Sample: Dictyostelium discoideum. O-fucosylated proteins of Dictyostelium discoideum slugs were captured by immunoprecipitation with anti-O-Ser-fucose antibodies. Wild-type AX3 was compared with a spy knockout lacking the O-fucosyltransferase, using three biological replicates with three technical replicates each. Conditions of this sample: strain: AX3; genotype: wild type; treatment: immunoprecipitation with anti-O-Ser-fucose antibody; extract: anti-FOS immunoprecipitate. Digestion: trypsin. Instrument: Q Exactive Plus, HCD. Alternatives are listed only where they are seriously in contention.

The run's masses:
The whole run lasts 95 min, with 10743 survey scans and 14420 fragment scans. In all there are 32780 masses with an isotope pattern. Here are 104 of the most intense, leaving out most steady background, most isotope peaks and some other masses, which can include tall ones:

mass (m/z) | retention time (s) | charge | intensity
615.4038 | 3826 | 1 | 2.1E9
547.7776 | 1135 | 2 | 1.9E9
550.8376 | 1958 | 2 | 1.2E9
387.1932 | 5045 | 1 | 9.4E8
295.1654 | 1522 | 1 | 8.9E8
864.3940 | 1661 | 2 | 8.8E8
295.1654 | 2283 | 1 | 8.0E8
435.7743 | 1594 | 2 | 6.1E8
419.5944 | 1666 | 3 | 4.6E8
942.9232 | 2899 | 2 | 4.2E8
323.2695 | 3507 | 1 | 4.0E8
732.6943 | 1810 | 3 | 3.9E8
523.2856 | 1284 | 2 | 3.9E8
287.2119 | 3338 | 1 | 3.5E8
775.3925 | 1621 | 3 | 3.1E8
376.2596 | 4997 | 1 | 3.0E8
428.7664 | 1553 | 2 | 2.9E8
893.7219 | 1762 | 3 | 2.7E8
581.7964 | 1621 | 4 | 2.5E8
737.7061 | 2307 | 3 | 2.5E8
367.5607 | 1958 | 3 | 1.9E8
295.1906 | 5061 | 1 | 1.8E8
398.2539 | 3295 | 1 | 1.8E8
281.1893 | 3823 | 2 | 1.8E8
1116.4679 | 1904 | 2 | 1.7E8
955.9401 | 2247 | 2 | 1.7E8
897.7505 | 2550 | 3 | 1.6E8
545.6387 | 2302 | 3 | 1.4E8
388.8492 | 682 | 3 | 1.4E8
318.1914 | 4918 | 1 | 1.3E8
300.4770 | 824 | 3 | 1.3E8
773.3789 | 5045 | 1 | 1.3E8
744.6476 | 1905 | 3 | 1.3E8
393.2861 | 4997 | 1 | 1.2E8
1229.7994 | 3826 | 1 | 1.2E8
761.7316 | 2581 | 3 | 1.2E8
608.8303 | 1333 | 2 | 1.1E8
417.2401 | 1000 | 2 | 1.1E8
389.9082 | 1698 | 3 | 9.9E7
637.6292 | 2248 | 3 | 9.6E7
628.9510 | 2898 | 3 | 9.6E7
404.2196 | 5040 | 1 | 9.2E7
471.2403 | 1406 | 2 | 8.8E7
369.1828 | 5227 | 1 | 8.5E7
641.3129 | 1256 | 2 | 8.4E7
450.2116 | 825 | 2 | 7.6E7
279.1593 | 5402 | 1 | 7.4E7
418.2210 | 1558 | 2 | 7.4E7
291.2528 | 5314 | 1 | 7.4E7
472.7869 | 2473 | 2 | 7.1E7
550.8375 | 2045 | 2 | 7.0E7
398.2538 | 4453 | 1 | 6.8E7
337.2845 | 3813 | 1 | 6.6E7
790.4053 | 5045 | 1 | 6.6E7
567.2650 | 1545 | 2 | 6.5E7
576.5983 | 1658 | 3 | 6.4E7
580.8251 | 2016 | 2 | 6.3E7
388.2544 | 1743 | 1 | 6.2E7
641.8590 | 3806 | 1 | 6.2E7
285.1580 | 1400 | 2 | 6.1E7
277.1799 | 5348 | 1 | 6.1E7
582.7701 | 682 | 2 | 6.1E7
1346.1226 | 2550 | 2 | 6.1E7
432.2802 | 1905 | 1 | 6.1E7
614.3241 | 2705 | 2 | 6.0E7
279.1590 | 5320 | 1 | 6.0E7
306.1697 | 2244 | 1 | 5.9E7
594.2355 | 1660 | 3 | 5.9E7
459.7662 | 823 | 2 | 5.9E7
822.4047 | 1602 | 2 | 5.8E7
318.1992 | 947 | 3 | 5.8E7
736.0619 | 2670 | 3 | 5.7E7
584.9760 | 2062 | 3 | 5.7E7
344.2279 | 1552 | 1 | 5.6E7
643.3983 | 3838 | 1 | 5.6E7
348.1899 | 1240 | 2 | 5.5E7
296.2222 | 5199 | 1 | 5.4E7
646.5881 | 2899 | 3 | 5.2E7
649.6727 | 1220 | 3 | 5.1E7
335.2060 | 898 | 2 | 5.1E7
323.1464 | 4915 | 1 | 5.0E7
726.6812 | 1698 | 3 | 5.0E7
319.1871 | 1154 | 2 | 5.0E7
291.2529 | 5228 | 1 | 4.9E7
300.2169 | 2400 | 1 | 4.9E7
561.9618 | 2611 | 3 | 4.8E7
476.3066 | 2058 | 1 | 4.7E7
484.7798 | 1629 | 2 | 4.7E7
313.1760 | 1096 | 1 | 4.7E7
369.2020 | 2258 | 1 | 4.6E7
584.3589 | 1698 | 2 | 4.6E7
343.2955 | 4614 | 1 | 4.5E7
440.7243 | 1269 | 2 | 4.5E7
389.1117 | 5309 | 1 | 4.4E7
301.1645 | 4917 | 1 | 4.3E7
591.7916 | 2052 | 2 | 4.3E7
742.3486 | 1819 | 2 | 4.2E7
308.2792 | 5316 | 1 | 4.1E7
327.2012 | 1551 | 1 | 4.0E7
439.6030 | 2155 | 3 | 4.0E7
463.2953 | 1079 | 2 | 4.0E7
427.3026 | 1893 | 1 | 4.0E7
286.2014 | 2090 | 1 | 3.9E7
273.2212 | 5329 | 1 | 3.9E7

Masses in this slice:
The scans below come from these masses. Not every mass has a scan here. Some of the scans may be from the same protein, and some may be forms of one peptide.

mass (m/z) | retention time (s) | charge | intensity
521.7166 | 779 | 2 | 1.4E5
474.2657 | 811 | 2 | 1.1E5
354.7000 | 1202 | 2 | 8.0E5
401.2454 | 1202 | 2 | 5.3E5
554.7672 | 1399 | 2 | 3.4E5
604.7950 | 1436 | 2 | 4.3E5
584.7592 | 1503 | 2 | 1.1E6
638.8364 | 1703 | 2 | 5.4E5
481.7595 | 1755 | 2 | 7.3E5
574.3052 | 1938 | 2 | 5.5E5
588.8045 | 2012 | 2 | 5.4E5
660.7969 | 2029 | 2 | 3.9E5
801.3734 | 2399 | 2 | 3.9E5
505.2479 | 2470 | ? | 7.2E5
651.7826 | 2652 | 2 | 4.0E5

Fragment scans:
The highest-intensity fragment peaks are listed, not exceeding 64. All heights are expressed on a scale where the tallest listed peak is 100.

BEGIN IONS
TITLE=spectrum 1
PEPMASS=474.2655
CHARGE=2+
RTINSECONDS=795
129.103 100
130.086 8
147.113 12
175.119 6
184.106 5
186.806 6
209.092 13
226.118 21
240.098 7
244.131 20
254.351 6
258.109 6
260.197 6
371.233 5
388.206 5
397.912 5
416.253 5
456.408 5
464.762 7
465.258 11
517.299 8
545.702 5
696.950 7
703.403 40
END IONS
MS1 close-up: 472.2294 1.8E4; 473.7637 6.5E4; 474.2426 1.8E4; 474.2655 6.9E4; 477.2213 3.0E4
Fragment matches: 147.113 -> y1+ +K; 260.197 -> y2+ +L; 517.299 -> y4+ +EQ; 703.403 -> y6+ +SV; 416.253 -> y7++ +K; 244.131 -> b2+ +DK; 129.103 -> y1-H2O+; 130.086 -> y1-NH3+; 371.233 -> y3-NH3+; 226.118 -> b2-H2O+; 464.762 -> precursor-H2O++; 465.258 -> precursor-NH3++; 240.098 -> EQ-H2O internal; 258.109 -> EQ internal
Peptide call: DKSVEQLK with an M+1 precursor 0.90

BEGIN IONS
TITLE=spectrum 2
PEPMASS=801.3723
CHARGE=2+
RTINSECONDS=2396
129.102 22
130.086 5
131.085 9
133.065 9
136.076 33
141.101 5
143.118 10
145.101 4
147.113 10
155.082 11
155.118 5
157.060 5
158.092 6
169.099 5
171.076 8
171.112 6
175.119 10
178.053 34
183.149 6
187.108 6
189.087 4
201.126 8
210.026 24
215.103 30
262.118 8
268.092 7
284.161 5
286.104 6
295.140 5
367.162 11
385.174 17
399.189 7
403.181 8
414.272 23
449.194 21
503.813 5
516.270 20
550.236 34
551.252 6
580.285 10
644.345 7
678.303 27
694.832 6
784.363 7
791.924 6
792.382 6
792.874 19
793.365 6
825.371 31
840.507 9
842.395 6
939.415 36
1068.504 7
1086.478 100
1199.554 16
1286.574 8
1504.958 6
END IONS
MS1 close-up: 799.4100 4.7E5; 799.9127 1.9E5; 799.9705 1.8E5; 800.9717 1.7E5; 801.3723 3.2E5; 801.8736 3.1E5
Fragment matches: 175.119 -> y1+ +R; 449.194 -> y3+ +C(cam)N; 550.236 -> y4+ +T; 678.303 -> y5+ +Q; 825.371 -> y6+ +F; 939.415 -> y7+ +N; 1086.478 -> y8+ +F; 1199.554 -> y9+ +I; 1286.574 -> y10+ +S; 215.103 -> b2+ +VD; 403.181 -> b4+ +TS; 516.270 -> b5+ +I; 158.092 -> y1-NH3+; 385.174 -> b4-H2O+; 187.108 -> a2+; 792.382 -> precursor-H2O++; 792.874 -> precursor-NH3++; 171.076 -> TS-H2O internal; 189.087 -> TS internal; 262.118 -> FN internal
Peptide call: VDTSIFNFQTC(cam)NR 0.99

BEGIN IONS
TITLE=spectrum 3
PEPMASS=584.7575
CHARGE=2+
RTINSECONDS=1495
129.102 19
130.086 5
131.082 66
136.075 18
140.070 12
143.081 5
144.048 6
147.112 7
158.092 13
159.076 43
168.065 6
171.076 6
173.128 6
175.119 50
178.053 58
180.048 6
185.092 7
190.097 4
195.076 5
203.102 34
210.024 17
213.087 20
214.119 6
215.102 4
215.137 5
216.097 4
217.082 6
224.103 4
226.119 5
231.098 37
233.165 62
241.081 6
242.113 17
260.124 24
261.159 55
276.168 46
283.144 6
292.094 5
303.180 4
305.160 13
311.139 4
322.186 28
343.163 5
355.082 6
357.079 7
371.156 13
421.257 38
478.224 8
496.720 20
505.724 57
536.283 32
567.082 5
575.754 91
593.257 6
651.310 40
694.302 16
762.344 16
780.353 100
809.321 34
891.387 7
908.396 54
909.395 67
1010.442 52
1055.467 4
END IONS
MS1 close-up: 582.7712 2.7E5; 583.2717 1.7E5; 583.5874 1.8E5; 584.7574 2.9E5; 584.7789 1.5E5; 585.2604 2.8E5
Fragment matches: 175.119 -> y1+ +R; 322.186 -> y2+ +F; 421.257 -> y3+ +V; 536.283 -> y4+ +D; 651.310 -> y5+ +D; 780.353 -> y6+ +E; 909.395 -> y7+ +E; 1010.442 -> y8+ +T; 505.724 -> y8++; 159.076 -> b2+ +SA; 260.124 -> b3+ +T; 158.092 -> y1-NH3+; 305.160 -> y2-NH3+; 762.344 -> y6-H2O+; 891.387 -> y7-H2O+; 496.720 -> y8-H2O++; 242.113 -> b3-H2O+; 371.156 -> b4-H2O+; 131.082 -> a2+; 575.754 -> precursor-H2O++; 203.102 -> TE-CO internal; 213.087 -> TE-H2O internal; 215.102 -> DV internal; 231.098 -> TE internal
Peptide call: SATEEDDVFR 0.99

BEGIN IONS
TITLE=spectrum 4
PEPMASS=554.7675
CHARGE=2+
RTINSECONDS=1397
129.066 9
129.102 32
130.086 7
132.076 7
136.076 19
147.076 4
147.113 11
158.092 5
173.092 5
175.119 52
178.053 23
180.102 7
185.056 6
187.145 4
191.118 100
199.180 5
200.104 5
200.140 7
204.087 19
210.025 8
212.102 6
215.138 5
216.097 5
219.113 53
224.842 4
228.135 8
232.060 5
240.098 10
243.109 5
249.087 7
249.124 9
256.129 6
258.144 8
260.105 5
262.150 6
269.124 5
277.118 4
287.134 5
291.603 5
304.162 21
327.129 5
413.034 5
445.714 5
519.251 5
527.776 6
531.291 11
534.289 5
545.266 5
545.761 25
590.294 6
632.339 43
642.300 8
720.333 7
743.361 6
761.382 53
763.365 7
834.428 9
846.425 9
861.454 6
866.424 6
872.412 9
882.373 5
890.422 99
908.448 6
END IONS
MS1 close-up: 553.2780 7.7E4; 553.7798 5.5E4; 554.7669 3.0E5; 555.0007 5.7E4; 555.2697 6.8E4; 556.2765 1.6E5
Fragment matches: 175.119 -> y1+ +R; 304.162 -> y2+ +E; 531.291 -> y4+ +NI; 632.339 -> y5+ +T; 761.382 -> y6+ +E; 890.422 -> y7+ +E; 445.714 -> y7++; 519.251 -> y8++ +F; 219.113 -> b2+ +AF; 158.092 -> y1-NH3+; 287.134 -> y2-NH3+; 743.361 -> y6-H2O+; 872.412 -> y7-H2O+; 191.118 -> a2+; 545.761 -> precursor-H2O++; 200.140 -> NI-CO internal; 216.097 -> TN internal; 228.135 -> NI internal; 249.124 -> FE-CO internal; 277.118 -> FE internal
Peptide call: AFEETNIER 0.99

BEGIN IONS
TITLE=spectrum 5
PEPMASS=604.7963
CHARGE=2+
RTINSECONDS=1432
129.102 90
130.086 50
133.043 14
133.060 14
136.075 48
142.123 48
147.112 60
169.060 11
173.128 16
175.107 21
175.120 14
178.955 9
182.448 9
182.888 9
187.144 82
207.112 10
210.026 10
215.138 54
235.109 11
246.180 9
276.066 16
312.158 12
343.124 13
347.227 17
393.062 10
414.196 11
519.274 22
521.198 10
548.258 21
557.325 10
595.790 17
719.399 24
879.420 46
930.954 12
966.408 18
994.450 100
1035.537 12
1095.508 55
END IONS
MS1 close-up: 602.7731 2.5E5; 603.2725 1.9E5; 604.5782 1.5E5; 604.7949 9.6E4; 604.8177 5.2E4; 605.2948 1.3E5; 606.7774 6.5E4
Fragment matches: 147.112 -> y1+ +K; 246.180 -> y2+ +V; 347.227 -> y3+ +T; 519.274 -> y5+ +GD; 719.399 -> y7+ +LS; 879.420 -> y8+ +C(cam); 994.450 -> y9+ +D; 1095.508 -> y10+ +T; 548.258 -> y10++; 215.138 -> b2+ +IT; 129.102 -> y1-H2O+; 130.086 -> y1-NH3+; 312.158 -> b3-H2O+; 187.144 -> a2+; 595.790 -> precursor-H2O++; 276.066 -> DC(cam) internal; 133.043 -> imm C(cam)
Peptide call: ITDC(cam)LSGDTVK 0.99

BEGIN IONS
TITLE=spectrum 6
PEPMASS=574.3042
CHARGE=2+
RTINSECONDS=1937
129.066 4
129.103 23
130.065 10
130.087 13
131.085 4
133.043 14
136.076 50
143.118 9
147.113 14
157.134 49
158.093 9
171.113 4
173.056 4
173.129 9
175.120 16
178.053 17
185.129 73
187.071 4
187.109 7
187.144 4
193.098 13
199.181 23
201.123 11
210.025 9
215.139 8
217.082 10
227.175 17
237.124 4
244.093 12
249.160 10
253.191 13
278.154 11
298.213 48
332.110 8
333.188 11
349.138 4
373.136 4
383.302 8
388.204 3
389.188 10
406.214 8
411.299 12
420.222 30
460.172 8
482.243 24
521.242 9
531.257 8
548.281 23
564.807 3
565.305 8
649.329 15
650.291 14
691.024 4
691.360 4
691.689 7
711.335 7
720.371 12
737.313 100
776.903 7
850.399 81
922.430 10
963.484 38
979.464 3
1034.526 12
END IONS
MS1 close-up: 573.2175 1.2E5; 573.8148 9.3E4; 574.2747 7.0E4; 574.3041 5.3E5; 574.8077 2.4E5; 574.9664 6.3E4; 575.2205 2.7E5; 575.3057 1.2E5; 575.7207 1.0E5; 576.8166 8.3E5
Fragment matches: 147.113 -> y1+ +K; 278.154 -> y2+ +M; 406.214 -> y3+ +Q; 521.242 -> y4+ +D; 650.291 -> y5+ +E; 737.313 -> y6+ +S; 850.399 -> y7+ +L; 963.484 -> y8+ +I; 482.243 -> y8++; 1034.526 -> y9+ +A; 185.129 -> b2+ +LA; 298.213 -> b3+ +I; 411.299 -> b4+ +L; 129.103 -> y1-H2O+; 130.087 -> y1-NH3+; 388.204 -> y3-H2O+; 389.188 -> y3-NH3+; 157.134 -> a2+; 383.302 -> a4+; 565.305 -> precursor-H2O++; 173.129 -> LS-CO internal; 199.181 -> IL-CO internal; 201.123 -> LS internal; 217.082 -> SE internal; 227.175 -> IL internal; 244.093 -> DQ internal; 332.110 -> SED internal; 373.136 -> EDQ internal; 460.172 -> SEDQ internal
Peptide call: LAILSEDQMK 0.99

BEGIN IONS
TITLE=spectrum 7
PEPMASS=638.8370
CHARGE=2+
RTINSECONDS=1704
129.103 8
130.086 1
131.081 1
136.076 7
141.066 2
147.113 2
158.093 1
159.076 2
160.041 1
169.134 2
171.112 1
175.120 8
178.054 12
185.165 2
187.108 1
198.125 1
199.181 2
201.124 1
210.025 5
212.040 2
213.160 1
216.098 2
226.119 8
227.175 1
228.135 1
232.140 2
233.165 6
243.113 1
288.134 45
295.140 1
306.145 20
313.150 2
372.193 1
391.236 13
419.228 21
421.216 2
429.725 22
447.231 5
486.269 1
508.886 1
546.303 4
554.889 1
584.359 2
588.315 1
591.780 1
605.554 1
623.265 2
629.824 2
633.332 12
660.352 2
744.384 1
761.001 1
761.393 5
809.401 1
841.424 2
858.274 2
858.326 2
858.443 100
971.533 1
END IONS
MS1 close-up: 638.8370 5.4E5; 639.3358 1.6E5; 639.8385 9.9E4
Fragment matches: 175.120 -> y1+ +R; 232.140 -> y2+ +G; 447.231 -> y4+ +SQ; 546.303 -> y5+ +V; 633.332 -> y6+ +S; 761.393 -> y7+ +Q; 858.443 -> y8+ +P; 429.725 -> y8++; 971.533 -> y9+ +I; 486.269 -> y9++; 159.076 -> b2+ +GT; 306.145 -> b3+ +F; 419.228 -> b4+ +I; 158.093 -> y1-NH3+; 372.193 -> y7-H2O++; 841.424 -> y8-NH3+; 421.216 -> y8-NH3++; 141.066 -> b2-H2O+; 288.134 -> b3-H2O+; 131.081 -> a2+; 391.236 -> a4+; 629.824 -> precursor-H2O++; 187.108 -> SV internal; 198.125 -> PQ-CO internal; 216.098 -> QS internal; 226.119 -> PQ internal; 295.140 -> PQS-H2O internal; 313.150 -> PQS internal
Peptide call: GTFIPQSVSQGR 0.99

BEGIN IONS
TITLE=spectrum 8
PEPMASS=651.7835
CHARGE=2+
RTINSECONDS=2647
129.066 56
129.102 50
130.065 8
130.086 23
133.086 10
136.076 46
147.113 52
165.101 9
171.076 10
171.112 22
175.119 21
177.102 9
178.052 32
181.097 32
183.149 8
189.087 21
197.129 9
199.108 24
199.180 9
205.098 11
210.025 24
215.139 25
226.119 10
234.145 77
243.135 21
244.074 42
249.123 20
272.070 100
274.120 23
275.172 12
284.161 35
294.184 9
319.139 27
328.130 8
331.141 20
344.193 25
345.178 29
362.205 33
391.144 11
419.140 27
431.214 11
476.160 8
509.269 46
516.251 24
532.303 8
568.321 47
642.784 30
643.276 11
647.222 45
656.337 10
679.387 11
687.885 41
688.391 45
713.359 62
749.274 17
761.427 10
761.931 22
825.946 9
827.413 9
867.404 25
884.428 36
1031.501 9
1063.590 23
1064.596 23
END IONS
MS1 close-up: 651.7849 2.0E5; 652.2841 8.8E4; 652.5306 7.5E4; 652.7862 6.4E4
Fragment matches: 147.113 -> y1+ +K; 234.145 -> y2+ +S; 362.205 -> y3+ +Q; 509.269 -> y4+ +F; 656.337 -> y5+ +F; 713.359 -> y6+ +G; 827.413 -> y7+ +N; 884.428 -> y8+ +G; 1031.501 -> y9+ +F; 516.251 -> y9++; 272.070 -> b2+ +(pyro)-QC(cam); 419.140 -> b3+ +F; 476.160 -> b4+ +G; 647.222 -> b6+ +NG; 129.102 -> y1-H2O+; 130.086 -> y1-NH3+; 344.193 -> y3-H2O+; 345.178 -> y3-NH3+; 867.404 -> y8-NH3+; 244.074 -> a2+; 391.144 -> a3+; 642.784 -> precursor-H2O++; 643.276 -> precursor-NH3++; 177.102 -> FG-CO internal; 205.098 -> FG internal; 319.139 -> FGN internal
Peptide call: (pyro)-QC(cam)FGNGFFQSK 0.99

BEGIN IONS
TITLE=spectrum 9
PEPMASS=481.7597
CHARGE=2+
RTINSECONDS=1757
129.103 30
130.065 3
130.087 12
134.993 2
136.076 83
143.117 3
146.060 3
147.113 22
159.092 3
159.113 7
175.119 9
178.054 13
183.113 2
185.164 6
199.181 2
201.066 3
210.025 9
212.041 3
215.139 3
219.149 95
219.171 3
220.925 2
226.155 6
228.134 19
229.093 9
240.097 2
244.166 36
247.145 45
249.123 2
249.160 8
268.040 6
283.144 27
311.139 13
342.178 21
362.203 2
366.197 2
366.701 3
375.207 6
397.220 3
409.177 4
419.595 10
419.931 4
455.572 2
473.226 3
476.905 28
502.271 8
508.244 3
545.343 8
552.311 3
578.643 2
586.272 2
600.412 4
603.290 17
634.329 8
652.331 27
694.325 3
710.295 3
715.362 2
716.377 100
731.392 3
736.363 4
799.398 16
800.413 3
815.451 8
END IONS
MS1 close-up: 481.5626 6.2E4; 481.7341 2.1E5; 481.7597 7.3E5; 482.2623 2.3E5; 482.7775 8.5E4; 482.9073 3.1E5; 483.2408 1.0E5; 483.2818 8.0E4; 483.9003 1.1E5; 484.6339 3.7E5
Fragment matches: 147.113 -> y1+ +K; 244.166 -> y2+ +P; 375.207 -> y3+ +M; 603.290 -> y5+ +NN; 716.377 -> y6+ +I; 815.451 -> y7+ +V; 247.145 -> b2+ +FV; 129.103 -> y1-H2O+; 130.087 -> y1-NH3+; 226.155 -> y2-H2O+; 586.272 -> y5-NH3+; 219.149 -> a2+; 228.134 -> IN internal; 229.093 -> NN internal; 342.178 -> INN internal
Peptide call: FVINNMPK 0.99

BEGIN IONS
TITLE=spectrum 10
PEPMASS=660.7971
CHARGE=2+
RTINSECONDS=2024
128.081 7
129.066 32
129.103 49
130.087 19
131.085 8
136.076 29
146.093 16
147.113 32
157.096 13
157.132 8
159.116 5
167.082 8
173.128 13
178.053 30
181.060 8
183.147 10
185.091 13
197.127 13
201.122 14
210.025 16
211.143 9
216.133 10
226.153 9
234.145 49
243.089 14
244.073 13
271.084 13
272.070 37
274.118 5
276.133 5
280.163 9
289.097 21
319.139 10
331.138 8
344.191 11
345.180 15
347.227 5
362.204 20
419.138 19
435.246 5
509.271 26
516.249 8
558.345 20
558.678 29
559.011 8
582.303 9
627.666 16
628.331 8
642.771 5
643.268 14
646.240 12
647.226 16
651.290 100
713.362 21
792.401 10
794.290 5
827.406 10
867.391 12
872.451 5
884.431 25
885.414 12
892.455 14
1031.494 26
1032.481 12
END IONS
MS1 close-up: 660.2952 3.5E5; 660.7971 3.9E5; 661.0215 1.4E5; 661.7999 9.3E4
Fragment matches: 147.113 -> y1+ +K; 234.145 -> y2+ +S; 362.204 -> y3+ +Q; 509.271 -> y4+ +F; 713.362 -> y6+ +GF; 827.406 -> y7+ +N; 884.431 -> y8+ +G; 1031.494 -> y9+ +F; 516.249 -> y9++; 289.097 -> b2+ +QC(cam); 129.103 -> y1-H2O+; 130.087 -> y1-NH3+; 216.133 -> y2-H2O+; 344.191 -> y3-H2O+; 345.180 -> y3-NH3+; 271.084 -> b2-H2O+; 272.070 -> b2-NH3+; 419.138 -> b3-NH3+; 646.240 -> b6-H2O+; 647.226 -> b6-NH3+; 794.290 -> b7-NH3+; 651.290 -> precursor-H2O++; 276.133 -> FQ internal; 319.139 -> FGN internal
Peptide call: QC(cam)FGNGFFQSK with an M+1 precursor 0.99

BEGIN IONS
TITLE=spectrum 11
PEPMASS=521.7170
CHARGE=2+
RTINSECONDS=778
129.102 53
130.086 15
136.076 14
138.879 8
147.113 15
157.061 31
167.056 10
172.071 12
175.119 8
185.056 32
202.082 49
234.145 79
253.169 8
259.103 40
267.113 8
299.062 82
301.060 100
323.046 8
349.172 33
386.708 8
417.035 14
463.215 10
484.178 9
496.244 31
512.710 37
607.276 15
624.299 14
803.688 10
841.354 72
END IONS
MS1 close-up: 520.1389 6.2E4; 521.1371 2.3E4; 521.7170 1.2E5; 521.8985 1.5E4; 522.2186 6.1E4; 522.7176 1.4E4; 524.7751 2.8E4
Fragment matches: 147.113 -> y1+ +K; 234.145 -> y2+ +S; 349.172 -> y3+ +D; 496.244 -> y4+ +F; 624.299 -> y5+ +Q; 841.354 -> y7+ +GC(cam); 202.082 -> b2+ +SN; 259.103 -> b3+ +G; 129.102 -> y1-H2O+; 130.086 -> y1-NH3+; 607.276 -> y5-NH3+; 185.056 -> b2-NH3+; 512.710 -> precursor-H2O++; 172.071 -> NG internal
Peptide call: SNGC(cam)QFDSK 0.99

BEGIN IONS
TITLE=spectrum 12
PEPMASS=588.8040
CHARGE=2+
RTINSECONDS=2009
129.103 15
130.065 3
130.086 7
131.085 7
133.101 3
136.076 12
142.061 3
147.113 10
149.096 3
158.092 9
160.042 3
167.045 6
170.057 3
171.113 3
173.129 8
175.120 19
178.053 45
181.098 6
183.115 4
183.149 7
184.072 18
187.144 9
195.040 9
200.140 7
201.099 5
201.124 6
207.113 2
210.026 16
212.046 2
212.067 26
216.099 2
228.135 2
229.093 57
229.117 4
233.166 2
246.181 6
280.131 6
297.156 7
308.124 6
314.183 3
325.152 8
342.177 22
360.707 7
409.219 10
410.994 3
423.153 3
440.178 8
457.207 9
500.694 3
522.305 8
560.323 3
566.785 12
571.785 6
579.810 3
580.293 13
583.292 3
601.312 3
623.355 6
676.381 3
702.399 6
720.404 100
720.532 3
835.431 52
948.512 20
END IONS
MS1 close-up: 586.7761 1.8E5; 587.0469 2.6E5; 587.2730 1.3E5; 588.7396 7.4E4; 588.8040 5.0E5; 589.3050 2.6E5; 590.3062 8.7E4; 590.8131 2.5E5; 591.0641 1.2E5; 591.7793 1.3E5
Fragment matches: 175.120 -> y1+ +R; 409.219 -> y3+ +SF; 522.305 -> y4+ +L; 623.355 -> y5+ +T; 720.404 -> y6+ +P; 360.707 -> y6++; 835.431 -> y7+ +D; 948.512 -> y8+ +I; 229.093 -> b2+ +NN; 342.177 -> b3+ +I; 457.207 -> b4+ +D; 158.092 -> y1-NH3+; 702.399 -> y6-H2O+; 212.067 -> b2-NH3+; 325.152 -> b3-NH3+; 440.178 -> b4-NH3+; 201.099 -> a2+; 314.183 -> a3+; 580.293 -> precursor-NH3++; 173.129 -> LS-CO internal; 183.115 -> LS-H2O internal; 200.140 -> NI-CO internal; 201.124 -> LS internal; 228.135 -> NI internal; 229.117 -> ID internal
Peptide call: NNIDPTLSFR 0.99

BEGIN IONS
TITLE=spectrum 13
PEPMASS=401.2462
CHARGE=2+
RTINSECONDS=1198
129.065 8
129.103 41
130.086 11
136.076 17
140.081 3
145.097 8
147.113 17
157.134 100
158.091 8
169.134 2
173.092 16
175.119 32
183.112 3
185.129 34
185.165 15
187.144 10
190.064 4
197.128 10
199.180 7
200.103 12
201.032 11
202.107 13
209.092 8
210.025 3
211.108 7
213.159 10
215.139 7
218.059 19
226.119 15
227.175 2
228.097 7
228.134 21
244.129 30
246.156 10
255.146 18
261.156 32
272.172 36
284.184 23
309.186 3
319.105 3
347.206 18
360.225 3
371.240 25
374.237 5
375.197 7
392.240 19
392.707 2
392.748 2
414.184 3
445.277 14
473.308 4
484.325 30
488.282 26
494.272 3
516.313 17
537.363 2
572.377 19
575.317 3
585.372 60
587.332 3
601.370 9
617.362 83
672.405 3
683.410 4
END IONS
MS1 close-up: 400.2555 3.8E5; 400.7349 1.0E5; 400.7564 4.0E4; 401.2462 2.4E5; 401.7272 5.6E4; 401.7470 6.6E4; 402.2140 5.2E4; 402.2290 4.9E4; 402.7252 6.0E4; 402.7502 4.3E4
Fragment matches: 147.113 -> y1+ +K; 261.156 -> y2+ +N; 374.237 -> y3+ +L; 445.277 -> y4+ +A; 516.313 -> y5+ +A; 617.362 -> y6+ +T; 309.186 -> y6++; 185.129 -> b2+ +AI; 129.103 -> y1-H2O+; 130.086 -> y1-NH3+; 244.129 -> y2-NH3+; 157.134 -> a2+; 392.240 -> precursor-H2O++
Peptide call: AITAALNK 0.99
Likely interfering peptide: GC(cam)TLVPR, charge 2, m/z 401.72; its peaks: 175.119 -> y1+; 218.059 -> b2+; 272.172 -> y2+; 319.105 -> b3+; 371.240 -> y3+; 484.325 -> y4+; 585.372 -> y5+

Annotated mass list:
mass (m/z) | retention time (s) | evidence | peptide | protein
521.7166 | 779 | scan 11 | SNGC(cam)QFDSK | Uncharacterized protein (Q54JR1)
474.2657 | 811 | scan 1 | DKSVEQLK with an M+1 precursor | -
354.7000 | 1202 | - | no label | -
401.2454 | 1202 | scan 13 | AITAALNK | abpE-1
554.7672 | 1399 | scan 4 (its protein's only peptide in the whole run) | AFEETNIER | dlcB (rests on one peptide)
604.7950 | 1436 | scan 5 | ITDC(cam)LSGDTVK | sdhB
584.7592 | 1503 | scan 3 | SATEEDDVFR | Uncharacterized protein (Q54JR1)
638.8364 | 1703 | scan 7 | GTFIPQSVSQGR | abpE-1
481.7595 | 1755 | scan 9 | FVINNMPK | abpE-1
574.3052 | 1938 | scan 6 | LAILSEDQMK | sdhB
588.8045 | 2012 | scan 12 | NNIDPTLSFR | sdhB
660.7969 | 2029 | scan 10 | QC(cam)FGNGFFQSK with an M+1 precursor | Uncharacterized protein (Q54JR1)
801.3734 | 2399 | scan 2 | VDTSIFNFQTC(cam)NR | Uncharacterized protein (Q54JR1)
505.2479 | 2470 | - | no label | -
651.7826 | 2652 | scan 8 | (pyro)-QC(cam)FGNGFFQSK | Uncharacterized protein (Q54JR1)

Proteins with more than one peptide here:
- Scans 2, 3, 8, 10 and 11: 4 peptides of Uncharacterized protein (DDB_G0287841, Q54JR1). These scans cover residues 27-36, 68-80, 239-247 and 347-357 of its 411 residues.
- Scans 5, 6 and 12: 3 peptides of Succinate dehydrogenase [ubiquinone] iron-sulfur subunit, mitochondrial (sdhB, Q55CC2). These scans cover residues 89-98, 125-135 and 244-253 of its 287 residues.
- Scans 7, 9 and 13: 3 peptides of Drebrin-like protein (abpE-1, Q557J6). These scans cover residues 69-76, 125-132 and 150-161 of its 481 residues.